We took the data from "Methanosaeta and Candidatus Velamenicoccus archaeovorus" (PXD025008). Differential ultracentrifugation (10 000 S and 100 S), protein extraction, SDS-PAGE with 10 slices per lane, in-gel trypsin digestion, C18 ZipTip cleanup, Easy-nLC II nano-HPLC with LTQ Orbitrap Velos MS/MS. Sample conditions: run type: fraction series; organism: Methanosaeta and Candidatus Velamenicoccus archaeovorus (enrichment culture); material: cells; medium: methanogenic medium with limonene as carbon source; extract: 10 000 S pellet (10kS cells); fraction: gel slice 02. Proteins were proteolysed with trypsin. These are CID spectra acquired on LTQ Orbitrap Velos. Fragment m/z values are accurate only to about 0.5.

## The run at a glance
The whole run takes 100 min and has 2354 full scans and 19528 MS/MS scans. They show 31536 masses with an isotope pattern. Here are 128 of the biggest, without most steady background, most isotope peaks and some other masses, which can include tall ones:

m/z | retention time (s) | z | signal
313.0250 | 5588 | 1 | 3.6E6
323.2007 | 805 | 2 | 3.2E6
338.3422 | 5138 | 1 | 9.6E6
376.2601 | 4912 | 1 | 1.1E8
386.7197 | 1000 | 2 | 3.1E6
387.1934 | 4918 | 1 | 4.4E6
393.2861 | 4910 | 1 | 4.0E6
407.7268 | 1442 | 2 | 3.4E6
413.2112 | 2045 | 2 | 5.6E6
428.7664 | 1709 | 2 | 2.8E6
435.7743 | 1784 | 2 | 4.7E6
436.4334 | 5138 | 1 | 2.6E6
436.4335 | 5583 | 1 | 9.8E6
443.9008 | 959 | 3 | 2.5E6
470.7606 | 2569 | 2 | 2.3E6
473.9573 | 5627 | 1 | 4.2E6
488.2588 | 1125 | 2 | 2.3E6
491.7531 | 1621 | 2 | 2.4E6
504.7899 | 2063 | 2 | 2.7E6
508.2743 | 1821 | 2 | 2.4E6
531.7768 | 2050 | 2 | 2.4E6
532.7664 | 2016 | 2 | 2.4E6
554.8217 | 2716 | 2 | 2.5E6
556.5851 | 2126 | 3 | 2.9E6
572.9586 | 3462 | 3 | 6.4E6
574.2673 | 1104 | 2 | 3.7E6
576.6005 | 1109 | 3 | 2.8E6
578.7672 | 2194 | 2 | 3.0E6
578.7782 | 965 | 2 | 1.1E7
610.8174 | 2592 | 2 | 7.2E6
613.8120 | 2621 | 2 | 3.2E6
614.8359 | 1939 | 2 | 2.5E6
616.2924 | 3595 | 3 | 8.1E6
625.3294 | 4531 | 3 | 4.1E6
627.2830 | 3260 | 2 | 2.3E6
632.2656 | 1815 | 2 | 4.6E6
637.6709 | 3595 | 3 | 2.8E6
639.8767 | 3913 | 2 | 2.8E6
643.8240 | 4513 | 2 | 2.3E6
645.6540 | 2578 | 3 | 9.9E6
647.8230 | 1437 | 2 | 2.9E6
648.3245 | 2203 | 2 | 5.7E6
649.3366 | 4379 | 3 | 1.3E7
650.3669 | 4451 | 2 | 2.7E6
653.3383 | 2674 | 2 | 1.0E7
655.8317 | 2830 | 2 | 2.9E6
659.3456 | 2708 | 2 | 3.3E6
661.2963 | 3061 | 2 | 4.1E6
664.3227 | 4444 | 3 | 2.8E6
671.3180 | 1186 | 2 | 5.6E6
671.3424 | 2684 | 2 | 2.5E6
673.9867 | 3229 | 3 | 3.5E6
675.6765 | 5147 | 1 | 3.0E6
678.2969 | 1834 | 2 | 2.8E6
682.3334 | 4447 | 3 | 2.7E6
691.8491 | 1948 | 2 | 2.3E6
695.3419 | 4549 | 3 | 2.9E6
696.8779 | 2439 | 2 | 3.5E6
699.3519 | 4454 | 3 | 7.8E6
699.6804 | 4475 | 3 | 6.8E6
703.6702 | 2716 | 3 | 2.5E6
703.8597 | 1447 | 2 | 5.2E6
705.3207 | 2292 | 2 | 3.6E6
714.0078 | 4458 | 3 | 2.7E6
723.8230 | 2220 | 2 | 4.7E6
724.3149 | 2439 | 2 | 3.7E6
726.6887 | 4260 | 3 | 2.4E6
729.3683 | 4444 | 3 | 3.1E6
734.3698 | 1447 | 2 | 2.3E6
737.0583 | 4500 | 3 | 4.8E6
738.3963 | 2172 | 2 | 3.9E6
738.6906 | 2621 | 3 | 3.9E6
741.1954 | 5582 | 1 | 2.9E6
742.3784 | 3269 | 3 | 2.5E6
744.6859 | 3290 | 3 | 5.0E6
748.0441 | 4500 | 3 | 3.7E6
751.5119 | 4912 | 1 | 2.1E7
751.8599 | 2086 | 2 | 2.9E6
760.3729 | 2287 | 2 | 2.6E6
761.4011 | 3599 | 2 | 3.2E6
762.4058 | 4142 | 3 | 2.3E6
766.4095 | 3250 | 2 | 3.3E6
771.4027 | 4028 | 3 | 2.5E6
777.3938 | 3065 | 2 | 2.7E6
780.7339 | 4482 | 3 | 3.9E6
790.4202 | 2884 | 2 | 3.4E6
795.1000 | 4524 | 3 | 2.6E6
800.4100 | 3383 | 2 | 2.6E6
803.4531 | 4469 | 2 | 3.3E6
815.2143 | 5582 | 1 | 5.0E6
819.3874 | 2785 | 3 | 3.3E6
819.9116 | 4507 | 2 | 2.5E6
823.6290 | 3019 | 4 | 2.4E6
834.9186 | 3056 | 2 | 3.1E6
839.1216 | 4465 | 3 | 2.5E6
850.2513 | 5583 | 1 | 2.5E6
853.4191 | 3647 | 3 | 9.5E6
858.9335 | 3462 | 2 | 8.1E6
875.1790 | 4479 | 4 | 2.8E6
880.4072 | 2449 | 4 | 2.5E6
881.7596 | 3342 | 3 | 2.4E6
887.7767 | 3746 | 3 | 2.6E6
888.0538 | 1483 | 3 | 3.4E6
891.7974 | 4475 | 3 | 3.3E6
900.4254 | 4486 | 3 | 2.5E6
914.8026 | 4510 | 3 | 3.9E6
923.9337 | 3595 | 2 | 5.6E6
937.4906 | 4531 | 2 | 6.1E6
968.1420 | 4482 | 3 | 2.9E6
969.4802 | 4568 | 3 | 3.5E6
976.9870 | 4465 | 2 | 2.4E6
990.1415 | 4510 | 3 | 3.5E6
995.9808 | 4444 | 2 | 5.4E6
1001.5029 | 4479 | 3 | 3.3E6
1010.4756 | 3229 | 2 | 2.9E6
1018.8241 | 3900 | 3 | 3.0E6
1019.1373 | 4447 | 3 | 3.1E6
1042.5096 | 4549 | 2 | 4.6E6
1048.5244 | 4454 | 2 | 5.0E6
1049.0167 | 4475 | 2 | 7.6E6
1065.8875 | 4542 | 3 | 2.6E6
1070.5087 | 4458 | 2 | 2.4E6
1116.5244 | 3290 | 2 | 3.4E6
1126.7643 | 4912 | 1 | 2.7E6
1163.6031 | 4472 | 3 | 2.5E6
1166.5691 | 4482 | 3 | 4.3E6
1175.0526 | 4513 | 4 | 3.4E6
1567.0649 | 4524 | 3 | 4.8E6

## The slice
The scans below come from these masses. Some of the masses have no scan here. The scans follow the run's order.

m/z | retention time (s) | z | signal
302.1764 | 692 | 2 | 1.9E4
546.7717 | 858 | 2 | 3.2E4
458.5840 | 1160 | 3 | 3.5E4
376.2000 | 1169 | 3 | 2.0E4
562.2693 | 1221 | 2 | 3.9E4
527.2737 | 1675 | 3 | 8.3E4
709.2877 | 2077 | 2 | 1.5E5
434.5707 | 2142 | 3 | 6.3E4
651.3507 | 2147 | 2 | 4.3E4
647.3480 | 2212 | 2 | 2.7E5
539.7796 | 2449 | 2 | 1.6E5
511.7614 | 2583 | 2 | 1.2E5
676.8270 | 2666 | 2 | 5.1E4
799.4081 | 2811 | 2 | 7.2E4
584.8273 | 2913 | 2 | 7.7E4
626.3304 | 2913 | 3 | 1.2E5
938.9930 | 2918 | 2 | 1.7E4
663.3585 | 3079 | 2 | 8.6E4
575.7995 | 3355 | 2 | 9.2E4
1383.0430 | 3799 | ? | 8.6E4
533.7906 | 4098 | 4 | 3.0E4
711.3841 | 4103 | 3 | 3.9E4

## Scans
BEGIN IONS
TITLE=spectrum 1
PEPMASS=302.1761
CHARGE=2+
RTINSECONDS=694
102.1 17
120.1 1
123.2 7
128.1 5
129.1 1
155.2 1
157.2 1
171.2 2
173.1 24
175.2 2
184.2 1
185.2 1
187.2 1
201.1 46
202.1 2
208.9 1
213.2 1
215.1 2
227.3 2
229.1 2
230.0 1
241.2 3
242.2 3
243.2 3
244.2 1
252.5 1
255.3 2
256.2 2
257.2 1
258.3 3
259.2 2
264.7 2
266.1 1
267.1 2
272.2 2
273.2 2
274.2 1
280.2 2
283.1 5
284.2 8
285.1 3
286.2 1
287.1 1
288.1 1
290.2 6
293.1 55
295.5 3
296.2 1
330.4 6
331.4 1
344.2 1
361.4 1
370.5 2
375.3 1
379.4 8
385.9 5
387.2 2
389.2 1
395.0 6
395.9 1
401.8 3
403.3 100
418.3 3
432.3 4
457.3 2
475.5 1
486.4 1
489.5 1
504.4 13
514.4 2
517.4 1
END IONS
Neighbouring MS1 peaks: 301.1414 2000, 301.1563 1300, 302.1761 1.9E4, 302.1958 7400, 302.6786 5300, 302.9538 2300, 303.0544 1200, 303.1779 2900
Sequence: none found

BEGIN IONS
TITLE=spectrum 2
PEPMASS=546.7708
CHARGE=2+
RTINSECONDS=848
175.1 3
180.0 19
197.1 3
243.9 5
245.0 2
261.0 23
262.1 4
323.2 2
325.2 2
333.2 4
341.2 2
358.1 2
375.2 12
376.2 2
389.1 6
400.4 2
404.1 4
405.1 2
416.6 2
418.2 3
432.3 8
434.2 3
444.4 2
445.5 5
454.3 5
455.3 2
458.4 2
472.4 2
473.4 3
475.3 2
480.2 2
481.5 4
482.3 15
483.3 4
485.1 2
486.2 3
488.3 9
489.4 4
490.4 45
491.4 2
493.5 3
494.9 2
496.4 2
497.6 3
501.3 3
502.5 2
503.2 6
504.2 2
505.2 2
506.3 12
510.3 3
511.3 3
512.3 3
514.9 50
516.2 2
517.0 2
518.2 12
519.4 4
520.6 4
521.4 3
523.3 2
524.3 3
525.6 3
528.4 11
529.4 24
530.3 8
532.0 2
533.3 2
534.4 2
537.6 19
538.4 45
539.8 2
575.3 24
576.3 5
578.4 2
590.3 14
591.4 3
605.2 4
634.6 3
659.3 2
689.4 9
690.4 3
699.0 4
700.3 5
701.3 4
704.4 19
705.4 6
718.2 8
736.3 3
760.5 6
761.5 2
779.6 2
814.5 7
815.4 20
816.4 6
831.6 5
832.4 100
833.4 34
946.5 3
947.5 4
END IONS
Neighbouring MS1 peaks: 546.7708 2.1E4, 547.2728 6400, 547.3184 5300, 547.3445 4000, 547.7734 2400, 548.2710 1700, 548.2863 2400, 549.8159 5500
Sequence: LM(+15.99)QESLNNK
ID confidence: very high, 99%
Competing matches: none close
Peak assignments:
375.2 → y3
488.3 → y4
575.3 → y5
704.4 → y6
832.4 → y7
490.4 → y8++
389.1 → b3
518.2 → b4
605.2 → b5
718.2 → b6
946.5 → b8
700.3 → b6-H2O
261.0 → b2 or y2
815.4 → b7-NH3 or y7-NH3
537.6 → precursor-H2O++
376.2 → y3 iso1
489.4 → y4 iso1
519.4 → b4 iso1
576.3 → y5 iso1
705.4 → y6 iso1
833.4 → y7 iso1

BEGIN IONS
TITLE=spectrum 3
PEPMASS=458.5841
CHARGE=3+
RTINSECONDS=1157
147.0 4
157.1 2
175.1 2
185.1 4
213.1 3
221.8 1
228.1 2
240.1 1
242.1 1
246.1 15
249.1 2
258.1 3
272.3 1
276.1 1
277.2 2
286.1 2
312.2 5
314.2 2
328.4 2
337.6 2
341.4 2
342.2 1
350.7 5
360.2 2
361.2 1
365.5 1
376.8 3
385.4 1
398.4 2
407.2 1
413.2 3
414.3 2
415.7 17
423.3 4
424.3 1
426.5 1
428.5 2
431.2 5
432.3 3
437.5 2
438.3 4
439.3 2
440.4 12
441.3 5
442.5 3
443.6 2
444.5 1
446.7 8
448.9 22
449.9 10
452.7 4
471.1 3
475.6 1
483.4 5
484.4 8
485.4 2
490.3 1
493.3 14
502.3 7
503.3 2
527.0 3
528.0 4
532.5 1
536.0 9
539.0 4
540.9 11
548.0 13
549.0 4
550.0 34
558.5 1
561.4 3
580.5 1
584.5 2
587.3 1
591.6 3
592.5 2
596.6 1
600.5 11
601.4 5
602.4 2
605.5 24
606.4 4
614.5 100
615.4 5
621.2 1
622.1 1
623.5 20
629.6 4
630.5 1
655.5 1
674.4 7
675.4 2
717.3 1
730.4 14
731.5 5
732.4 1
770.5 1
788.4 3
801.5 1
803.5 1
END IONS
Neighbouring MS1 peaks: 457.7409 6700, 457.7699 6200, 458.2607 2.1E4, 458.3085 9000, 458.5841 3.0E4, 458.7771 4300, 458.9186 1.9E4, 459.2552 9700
Sequence: ERREEIATLEK
ID confidence: high, 95%
Competing matches: none close
Peak assignments:
147.0 → y1
246.1 → y4++
561.4 → y5
674.4 → y6
415.7 → y10+++
350.7 → b5++
493.3 → b8++
550.0 → b9++
614.5 → b10++
536.0 → y9-H2O++
540.9 → b9-H2O++
605.5 → b10-H2O++
675.4 → y6 iso1

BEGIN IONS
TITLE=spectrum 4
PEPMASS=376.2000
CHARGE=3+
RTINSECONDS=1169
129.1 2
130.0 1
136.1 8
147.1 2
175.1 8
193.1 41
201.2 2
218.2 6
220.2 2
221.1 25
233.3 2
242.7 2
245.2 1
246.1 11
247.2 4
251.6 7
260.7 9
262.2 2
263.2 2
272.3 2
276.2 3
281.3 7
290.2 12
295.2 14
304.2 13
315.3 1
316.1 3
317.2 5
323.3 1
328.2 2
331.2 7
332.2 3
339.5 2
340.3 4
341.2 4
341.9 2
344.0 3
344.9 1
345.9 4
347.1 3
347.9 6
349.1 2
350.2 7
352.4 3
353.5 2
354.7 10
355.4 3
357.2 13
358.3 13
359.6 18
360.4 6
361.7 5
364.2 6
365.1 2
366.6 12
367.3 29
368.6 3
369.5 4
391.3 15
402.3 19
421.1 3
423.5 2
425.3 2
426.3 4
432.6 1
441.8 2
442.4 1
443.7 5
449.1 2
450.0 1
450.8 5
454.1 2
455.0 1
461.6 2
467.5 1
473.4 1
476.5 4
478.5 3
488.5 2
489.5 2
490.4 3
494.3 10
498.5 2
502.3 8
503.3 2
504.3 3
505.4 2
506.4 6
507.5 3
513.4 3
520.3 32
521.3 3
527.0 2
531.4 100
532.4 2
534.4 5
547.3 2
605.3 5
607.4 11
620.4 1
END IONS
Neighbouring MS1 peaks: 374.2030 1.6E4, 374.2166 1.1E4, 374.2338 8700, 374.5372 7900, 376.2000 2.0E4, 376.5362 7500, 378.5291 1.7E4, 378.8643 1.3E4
Sequence: VHGVTIEDTR
ID confidence: very high, 98%
Competing matches: none close
Peak assignments:
175.1 → y1
391.3 → y3
520.3 → y4
260.7 → y4++
494.3 → b5
607.4 → b6
304.2 → b6++
502.3 → y4-H2O
295.2 → b6-H2O++
503.3 → y4-H2O iso1
521.3 → y4 iso1

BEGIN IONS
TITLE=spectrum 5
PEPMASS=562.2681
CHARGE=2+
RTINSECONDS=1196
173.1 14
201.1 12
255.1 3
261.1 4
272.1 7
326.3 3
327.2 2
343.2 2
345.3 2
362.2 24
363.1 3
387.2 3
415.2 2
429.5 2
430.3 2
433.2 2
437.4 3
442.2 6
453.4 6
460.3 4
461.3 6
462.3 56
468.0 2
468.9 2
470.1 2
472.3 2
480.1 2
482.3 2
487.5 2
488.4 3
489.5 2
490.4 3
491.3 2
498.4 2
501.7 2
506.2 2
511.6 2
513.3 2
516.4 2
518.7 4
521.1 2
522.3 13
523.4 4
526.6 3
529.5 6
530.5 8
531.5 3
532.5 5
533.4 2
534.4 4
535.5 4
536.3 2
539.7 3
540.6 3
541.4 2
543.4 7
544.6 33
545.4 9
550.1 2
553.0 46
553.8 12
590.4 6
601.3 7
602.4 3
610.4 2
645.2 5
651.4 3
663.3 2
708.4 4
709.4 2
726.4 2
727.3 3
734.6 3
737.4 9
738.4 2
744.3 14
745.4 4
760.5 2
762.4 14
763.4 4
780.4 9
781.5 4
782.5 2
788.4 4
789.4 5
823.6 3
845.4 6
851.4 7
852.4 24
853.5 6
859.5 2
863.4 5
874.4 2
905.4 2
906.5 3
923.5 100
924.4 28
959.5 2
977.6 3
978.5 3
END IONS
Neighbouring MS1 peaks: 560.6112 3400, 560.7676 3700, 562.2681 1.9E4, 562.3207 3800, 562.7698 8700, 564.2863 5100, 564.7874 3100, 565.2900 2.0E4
Sequence: SIADM(+15.99)EVTNK
ID confidence: very high, 99%
Competing matches: none close
Peak assignments:
261.1 → y2
362.2 → y3
461.3 → y4
590.4 → y5
737.4 → y6
852.4 → y7
923.5 → y8
462.3 → y8++
201.1 → b2
387.2 → b4
663.3 → b6
762.4 → b7
863.4 → b8
905.4 → y8-H2O
744.3 → b7-H2O
845.4 → b8-H2O
173.1 → a2
553.0 → precursor-H2O++
363.1 → y3 iso1
738.4 → y6 iso1
745.4 → b7-H2O iso1
763.4 → b7 iso1
853.5 → y7 iso1
924.4 → y8 iso1

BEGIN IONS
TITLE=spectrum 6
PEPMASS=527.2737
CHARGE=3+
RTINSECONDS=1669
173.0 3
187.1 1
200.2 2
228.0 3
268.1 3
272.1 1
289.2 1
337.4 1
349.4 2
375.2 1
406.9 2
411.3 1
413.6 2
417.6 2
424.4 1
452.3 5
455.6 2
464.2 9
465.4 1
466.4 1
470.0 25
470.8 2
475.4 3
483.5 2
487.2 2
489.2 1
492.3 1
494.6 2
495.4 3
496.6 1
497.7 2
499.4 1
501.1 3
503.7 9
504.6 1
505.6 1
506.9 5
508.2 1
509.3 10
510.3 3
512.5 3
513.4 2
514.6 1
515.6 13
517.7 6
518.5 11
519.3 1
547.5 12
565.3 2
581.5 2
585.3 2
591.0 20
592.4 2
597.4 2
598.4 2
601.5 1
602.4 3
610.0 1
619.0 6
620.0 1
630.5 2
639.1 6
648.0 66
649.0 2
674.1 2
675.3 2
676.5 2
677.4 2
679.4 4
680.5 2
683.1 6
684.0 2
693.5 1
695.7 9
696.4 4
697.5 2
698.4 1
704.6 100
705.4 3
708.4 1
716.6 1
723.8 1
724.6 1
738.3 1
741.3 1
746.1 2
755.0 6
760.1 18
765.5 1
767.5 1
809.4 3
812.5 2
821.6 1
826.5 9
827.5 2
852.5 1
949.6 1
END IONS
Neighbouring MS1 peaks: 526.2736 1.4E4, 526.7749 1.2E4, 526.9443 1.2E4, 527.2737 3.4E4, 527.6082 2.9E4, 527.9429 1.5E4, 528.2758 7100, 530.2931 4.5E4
Sequence: ATINSGAYEQEIKR
ID confidence: very high, 99%
Competing matches: none close
Peak assignments:
483.5 → y7++
547.5 → y9++
591.0 → y10++
648.0 → y11++
704.6 → y12++
470.0 → y12+++
755.0 → y13++
503.7 → y13+++
173.0 → b2
487.2 → b5
518.5 → b10++
464.2 → y12-H2O+++
268.1 → b3-H2O
509.3 → b10-H2O++
695.7 → y12-H2O++ or y12-NH3++

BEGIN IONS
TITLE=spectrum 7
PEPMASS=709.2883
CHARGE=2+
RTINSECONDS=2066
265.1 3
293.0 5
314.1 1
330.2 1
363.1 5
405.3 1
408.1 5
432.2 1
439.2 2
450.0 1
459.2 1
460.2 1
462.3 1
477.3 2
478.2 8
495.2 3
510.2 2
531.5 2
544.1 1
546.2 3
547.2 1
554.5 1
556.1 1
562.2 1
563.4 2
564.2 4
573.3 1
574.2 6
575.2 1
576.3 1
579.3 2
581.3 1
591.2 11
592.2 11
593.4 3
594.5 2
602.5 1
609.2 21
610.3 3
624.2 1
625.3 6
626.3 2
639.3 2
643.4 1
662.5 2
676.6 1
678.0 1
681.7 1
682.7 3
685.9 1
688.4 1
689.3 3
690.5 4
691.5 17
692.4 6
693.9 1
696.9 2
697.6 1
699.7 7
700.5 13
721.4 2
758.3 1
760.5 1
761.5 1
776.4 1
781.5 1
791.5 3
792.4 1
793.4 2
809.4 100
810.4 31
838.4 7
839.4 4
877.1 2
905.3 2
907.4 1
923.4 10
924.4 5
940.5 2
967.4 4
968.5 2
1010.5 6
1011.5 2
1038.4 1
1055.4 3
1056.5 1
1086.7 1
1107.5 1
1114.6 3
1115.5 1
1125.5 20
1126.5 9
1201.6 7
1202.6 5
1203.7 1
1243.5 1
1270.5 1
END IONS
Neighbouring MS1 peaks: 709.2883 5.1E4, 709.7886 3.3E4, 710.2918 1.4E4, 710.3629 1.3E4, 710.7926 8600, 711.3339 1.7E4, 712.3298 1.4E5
Sequence: none found

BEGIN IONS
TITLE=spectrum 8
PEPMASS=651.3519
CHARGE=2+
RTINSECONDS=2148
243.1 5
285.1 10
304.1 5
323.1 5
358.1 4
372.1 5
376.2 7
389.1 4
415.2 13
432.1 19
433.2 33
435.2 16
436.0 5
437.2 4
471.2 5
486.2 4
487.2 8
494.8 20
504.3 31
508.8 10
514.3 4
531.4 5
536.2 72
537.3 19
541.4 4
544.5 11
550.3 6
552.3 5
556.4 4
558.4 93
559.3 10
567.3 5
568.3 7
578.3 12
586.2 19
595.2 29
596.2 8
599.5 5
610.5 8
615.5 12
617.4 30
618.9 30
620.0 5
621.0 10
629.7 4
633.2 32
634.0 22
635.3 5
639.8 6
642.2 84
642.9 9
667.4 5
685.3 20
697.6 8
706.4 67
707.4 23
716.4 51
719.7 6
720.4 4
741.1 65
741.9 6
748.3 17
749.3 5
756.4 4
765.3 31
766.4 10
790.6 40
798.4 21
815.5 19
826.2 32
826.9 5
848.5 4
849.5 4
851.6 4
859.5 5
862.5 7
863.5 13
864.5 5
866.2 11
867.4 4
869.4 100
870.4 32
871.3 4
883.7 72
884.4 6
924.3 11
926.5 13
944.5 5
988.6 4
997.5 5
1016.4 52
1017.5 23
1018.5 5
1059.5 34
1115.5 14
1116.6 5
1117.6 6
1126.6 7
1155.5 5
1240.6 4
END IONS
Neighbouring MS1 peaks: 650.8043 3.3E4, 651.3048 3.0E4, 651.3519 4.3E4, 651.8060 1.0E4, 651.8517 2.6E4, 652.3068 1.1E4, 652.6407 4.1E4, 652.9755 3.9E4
Sequence: LEDEVVLAGTQK
ID confidence: very high, 99%
Competing matches: none close
Peak assignments:
376.2 → y3
433.2 → y4
504.3 → y5
617.4 → y6
716.4 → y7
815.5 → y8
944.5 → y9
1059.5 → y10
243.1 → b2
358.1 → b3
487.2 → b4
586.2 → b5
685.3 → b6
798.4 → b7
869.4 → b8
926.5 → b9
1155.5 → b11
415.2 → y4-H2O
486.2 → y5-H2O
568.3 → b5-H2O
667.4 → b6-H2O
642.2 → precursor-H2O++
870.4 → b8 iso1

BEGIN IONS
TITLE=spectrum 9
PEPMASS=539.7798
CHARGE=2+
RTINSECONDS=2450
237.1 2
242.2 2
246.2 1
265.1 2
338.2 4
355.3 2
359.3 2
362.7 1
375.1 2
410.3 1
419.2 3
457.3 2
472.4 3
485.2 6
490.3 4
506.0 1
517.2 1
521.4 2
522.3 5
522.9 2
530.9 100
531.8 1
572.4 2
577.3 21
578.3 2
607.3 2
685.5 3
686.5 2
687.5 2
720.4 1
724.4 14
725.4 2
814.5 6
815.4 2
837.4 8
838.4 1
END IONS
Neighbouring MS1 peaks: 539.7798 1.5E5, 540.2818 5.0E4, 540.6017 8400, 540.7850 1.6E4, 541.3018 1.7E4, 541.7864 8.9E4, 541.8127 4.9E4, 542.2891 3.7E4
Sequence: QLLFSDEAR
ID confidence: very high, 99%
Competing matches: none close
Peak assignments:
490.3 → y4
577.3 → y5
724.4 → y6
837.4 → y7
419.2 → y7++
355.3 → b3
472.4 → y4-H2O
338.2 → b3-NH3
485.2 → b4-NH3
530.9 → precursor-H2O++
578.3 → y5 iso1
725.4 → y6 iso1
838.4 → y7 iso1

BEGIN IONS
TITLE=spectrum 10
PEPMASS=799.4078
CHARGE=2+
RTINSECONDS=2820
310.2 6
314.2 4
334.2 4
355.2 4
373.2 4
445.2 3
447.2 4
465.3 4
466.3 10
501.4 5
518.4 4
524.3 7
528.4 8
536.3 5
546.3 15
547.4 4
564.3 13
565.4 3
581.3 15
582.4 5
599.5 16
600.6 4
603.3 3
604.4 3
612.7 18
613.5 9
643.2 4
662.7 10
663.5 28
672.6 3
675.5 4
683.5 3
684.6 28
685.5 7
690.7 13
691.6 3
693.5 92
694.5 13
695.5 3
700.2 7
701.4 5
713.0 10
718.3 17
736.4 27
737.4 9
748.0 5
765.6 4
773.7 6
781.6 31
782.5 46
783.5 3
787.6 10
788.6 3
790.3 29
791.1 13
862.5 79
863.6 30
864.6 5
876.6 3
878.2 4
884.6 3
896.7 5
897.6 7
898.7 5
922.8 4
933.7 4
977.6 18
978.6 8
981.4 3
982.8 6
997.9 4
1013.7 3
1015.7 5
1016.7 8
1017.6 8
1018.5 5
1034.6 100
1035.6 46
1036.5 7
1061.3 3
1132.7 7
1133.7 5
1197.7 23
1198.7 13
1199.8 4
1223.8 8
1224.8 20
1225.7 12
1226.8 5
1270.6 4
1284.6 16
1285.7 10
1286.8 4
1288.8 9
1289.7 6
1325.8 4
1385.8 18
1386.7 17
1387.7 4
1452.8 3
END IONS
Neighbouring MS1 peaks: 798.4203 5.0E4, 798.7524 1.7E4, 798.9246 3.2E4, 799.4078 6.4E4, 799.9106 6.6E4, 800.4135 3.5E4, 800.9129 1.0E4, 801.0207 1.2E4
Sequence: LVTSYGDPALDGVYK
ID confidence: very high, 99%
Competing matches: none close
Peak assignments:
310.2 → y2
466.3 → y4
581.3 → y5
694.5 → y6
765.6 → y7
862.5 → y8
977.6 → y9
1034.6 → y10
1197.7 → y11
599.5 → y11++
1284.6 → y12
1385.8 → y13
693.5 → y13++
564.3 → b5
736.4 → b7
1017.6 → b10
1132.7 → b11
1288.8 → b13
684.6 → y13-H2O++
546.3 → b5-H2O
603.3 → b6-H2O
1270.6 → b13-H2O
536.3 → a5
790.3 → precursor-H2O++
547.4 → b5-H2O iso1
565.4 → b5 iso1
582.4 → y5 iso1
695.5 → y6 iso1
737.4 → b7 iso1
863.6 → y8 iso1
978.6 → y9 iso1
1018.5 → b10 iso1
1035.6 → y10 iso1
1133.7 → b11 iso1
1198.7 → y11 iso1
1285.7 → y12 iso1
1289.7 → b13 iso1
1386.7 → y13 iso1

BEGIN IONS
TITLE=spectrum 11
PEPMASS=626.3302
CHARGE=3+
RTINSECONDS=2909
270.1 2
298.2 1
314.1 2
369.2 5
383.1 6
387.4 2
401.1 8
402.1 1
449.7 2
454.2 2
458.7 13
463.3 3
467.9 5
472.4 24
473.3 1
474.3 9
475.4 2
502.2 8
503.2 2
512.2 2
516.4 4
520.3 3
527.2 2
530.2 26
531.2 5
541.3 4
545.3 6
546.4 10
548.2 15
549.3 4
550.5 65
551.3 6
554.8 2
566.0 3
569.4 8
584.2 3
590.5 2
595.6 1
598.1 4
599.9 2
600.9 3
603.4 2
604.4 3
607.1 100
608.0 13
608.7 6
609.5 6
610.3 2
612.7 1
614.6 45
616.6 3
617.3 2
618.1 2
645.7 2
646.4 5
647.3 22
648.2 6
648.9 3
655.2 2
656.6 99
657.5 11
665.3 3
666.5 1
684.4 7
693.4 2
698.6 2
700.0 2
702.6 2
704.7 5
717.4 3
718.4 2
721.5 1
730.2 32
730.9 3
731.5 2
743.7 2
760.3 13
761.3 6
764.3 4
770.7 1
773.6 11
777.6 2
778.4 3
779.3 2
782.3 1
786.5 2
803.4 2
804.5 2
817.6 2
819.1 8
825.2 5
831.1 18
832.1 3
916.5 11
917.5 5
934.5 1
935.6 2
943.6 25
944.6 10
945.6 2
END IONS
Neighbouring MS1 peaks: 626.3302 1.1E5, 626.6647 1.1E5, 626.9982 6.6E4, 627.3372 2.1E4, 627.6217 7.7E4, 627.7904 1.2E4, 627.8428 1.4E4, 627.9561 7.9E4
Sequence: ESDSFVLRPEATASVIR
ID confidence: very high, 99%
Competing matches: none close
Peak assignments:
474.3 → y4
545.3 → y5
646.4 → y6
717.4 → y7
943.6 → y9
472.4 → y9++
550.5 → y10++
607.1 → y11++
656.6 → y12++
730.2 → y13++
773.6 → y14++
831.1 → y15++
665.3 → b6
778.4 → b7
548.2 → b5-H2O
647.3 → b6-H2O
760.3 → b7-H2O
916.5 → b8-H2O
458.7 → b8-H2O++
475.4 → y4 iso1
549.3 → b5-H2O iso1
648.2 → b6-H2O iso1
761.3 → b7-H2O iso1
779.3 → b7 iso1
917.5 → b8-H2O iso1
944.6 → y9 iso1

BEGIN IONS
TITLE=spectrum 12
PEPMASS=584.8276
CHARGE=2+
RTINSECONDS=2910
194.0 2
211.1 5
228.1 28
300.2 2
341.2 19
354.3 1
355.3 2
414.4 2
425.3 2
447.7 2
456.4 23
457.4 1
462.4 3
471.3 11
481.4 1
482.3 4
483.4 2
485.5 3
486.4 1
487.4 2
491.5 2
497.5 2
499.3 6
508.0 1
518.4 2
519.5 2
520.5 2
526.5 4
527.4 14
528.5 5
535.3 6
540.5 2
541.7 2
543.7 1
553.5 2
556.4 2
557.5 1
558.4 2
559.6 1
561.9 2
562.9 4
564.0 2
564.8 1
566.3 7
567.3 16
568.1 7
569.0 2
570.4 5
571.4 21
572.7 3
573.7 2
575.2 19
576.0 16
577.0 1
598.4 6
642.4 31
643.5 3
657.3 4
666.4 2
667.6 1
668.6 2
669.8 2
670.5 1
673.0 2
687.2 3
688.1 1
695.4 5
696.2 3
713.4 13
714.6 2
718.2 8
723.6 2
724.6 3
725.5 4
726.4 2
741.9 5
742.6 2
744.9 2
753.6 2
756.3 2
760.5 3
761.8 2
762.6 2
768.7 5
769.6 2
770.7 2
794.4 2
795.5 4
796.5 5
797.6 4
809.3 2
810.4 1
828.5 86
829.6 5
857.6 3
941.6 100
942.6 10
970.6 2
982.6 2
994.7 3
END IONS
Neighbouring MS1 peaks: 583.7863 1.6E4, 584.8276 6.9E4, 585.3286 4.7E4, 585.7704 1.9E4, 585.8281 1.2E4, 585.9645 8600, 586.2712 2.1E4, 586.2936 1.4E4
Sequence: VQIWADPALR
ID confidence: very high, 99%
Competing matches: none close
Peak assignments:
456.4 → y4
571.4 → y5
642.4 → y6
828.5 → y7
941.6 → y8
471.3 → y8++
535.3 → y9++
228.1 → b2
341.2 → b3
527.4 → b4
598.4 → b5
713.4 → b6
994.7 → b9
695.4 → b6-H2O
499.3 → a4
570.4 → a5
457.4 → y4 iso1
528.5 → b4 iso1
643.5 → y6 iso1
696.2 → b6-H2O iso1
714.6 → b6 iso1
829.6 → y7 iso1
942.6 → y8 iso1

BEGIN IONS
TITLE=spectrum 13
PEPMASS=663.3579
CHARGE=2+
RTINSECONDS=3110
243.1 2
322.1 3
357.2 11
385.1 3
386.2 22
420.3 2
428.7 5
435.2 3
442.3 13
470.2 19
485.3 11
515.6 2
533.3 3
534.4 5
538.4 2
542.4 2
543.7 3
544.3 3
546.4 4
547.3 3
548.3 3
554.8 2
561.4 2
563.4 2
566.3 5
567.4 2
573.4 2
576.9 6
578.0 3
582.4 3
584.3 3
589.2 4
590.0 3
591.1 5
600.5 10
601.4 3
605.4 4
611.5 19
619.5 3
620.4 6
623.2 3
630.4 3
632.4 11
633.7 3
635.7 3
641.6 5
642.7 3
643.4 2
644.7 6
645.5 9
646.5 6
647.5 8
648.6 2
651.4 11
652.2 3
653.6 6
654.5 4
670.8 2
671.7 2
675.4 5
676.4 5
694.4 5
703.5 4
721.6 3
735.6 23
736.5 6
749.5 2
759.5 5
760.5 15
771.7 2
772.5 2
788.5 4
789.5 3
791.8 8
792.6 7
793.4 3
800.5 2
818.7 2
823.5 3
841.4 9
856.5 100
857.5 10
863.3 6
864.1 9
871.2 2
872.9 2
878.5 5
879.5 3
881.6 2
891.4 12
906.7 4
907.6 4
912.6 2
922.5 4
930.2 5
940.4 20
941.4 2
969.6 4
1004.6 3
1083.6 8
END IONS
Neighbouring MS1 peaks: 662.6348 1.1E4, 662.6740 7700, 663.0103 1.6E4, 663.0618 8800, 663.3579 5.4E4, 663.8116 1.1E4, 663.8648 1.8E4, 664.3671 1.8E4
Sequence: LENLPPEIWSK
ID confidence: very high, 99%
Competing matches: none close
Peak assignments:
420.3 → y3
533.3 → y4
856.5 → y7
969.6 → y8
485.3 → y8++
1083.6 → y9
243.1 → b2
357.2 → b3
470.2 → b4
442.3 → a4
857.5 → y7 iso1

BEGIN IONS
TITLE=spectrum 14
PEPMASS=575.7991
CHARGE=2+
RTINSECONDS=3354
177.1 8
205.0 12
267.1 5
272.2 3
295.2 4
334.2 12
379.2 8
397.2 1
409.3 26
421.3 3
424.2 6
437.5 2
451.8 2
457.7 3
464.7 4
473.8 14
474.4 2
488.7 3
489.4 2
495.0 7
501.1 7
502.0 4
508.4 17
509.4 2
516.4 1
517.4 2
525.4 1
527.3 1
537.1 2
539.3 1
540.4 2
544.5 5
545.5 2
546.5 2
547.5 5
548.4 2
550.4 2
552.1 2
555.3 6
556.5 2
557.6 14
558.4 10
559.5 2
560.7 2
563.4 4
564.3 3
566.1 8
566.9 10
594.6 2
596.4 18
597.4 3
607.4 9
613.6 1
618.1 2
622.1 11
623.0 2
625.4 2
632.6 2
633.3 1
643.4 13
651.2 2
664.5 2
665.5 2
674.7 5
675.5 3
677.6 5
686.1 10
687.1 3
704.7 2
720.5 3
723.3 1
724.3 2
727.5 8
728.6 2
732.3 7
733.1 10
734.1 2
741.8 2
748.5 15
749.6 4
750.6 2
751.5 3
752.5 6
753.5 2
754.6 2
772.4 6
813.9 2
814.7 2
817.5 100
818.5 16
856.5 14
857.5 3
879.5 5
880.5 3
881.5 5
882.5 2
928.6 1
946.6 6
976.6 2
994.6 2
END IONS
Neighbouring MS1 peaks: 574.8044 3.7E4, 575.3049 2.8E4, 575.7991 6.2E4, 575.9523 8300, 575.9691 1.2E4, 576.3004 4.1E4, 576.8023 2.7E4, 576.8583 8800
Sequence: GFEPLVEGFR
ID confidence: very high, 99%
Competing matches: none close
Peak assignments:
379.2 → y3
508.4 → y4
607.4 → y5
720.5 → y6
817.5 → y7
409.3 → y7++
946.6 → y8
473.8 → y8++
205.0 → b2
334.2 → b3
544.5 → b5
643.4 → b6
772.4 → b7
976.6 → b9
177.1 → a2
566.9 → precursor-H2O++
509.4 → y4 iso1
545.5 → b5 iso1
818.5 → y7 iso1

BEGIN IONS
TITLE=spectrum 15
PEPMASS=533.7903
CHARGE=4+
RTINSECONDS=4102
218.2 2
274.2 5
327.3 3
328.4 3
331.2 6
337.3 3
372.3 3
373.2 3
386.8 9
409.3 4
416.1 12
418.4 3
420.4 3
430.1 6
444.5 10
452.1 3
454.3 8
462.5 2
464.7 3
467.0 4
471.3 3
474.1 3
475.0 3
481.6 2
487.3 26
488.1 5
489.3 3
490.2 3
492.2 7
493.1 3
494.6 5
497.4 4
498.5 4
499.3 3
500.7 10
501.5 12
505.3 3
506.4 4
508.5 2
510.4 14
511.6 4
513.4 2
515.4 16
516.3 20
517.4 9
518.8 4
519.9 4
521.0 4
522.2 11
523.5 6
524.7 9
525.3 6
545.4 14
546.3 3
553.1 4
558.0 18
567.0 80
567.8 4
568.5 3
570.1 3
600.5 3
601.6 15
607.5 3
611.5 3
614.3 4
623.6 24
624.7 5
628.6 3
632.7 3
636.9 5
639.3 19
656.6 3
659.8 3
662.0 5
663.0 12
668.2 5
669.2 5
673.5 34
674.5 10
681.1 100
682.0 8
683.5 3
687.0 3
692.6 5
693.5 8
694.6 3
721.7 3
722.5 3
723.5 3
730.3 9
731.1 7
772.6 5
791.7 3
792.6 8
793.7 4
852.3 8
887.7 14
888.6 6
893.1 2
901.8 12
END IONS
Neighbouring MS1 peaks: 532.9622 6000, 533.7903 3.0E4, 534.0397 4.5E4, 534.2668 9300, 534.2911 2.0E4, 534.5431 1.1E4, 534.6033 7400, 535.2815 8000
Sequence: HKLEGYGFSILDVQDVLAK
ID confidence: very high, 99%
Competing matches: none close
Peak assignments:
218.2 → y2
331.2 → y3
545.4 → y5
673.5 → y6
772.6 → y7
386.8 → y7++
887.7 → y8
444.5 → y8++
510.4 → b9++
567.0 → b10++
623.6 → b11++
416.1 → b11+++
681.1 → b12++
730.3 → b13++
901.8 → b16++
639.3 → b17+++
663.0 → b18+++
546.3 → y5 iso1
888.6 → y8 iso1

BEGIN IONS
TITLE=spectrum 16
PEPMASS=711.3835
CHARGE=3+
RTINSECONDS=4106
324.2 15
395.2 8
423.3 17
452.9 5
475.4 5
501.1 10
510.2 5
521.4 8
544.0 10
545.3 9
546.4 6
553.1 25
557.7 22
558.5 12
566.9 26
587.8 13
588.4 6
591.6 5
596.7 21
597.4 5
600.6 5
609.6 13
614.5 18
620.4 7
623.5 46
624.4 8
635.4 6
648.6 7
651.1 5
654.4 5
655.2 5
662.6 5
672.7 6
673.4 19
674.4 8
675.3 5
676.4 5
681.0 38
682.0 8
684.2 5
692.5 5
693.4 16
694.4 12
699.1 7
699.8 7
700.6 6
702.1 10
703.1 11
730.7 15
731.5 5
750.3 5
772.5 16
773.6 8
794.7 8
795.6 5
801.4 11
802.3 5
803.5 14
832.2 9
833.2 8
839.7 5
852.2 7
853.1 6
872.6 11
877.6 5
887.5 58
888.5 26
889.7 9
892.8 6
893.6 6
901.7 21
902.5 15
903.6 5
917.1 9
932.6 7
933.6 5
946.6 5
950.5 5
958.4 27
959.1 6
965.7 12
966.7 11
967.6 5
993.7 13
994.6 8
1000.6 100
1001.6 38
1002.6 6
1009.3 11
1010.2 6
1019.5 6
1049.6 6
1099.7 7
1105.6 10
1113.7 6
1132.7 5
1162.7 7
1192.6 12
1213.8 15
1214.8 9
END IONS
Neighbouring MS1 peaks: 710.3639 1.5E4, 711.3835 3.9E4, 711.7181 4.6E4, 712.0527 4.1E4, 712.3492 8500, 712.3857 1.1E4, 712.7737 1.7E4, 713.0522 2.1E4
The same neutral mass as scan 15, in a different charge state and at about the same time. Shared peaks include that scan's b11++, b12++, b13++, b16++, y5, y6, y7 and y8.
Sequence: HKLEGYGFSILDVQDVLAK
ID confidence: very high, 99%
Competing matches: none close
Peak assignments:
545.3 → y5
673.4 → y6
772.5 → y7
887.5 → y8
1000.6 → y9
501.1 → y9++
1113.7 → y10
703.1 → y13++
877.6 → y16++
932.6 → b8
1019.5 → b9
1132.7 → b10
566.9 → b10++
623.5 → b11++
681.0 → b12++
730.7 → b13++
901.7 → b16++
958.4 → b17++
993.7 → b18++
614.5 → b11-H2O++
557.7 → y10++ or b10-H2O++
773.6 → y7 iso1
888.5 → y8 iso1
933.6 → b8 iso1
1001.6 → y9 iso1

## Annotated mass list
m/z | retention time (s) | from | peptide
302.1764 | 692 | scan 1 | unlabelled
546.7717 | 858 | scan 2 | LM(+15.99)QESLNNK
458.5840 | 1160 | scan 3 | ERREEIATLEK
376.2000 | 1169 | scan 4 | VHGVTIEDTR
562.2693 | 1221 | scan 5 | SIADM(+15.99)EVTNK
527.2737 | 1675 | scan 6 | ATINSGAYEQEIKR
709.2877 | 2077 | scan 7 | unlabelled
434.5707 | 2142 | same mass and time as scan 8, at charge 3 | LEDEVVLAGTQK
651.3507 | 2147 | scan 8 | LEDEVVLAGTQK
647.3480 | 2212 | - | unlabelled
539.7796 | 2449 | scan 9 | QLLFSDEAR
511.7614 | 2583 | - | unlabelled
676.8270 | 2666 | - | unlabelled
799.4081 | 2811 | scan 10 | LVTSYGDPALDGVYK
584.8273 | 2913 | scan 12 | VQIWADPALR
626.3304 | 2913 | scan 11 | ESDSFVLRPEATASVIR
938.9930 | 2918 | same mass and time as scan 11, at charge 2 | ESDSFVLRPEATASVIR
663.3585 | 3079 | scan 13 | LENLPPEIWSK
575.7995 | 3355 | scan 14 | GFEPLVEGFR
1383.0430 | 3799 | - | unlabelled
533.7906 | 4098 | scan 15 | HKLEGYGFSILDVQDVLAK
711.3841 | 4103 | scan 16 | HKLEGYGFSILDVQDVLAK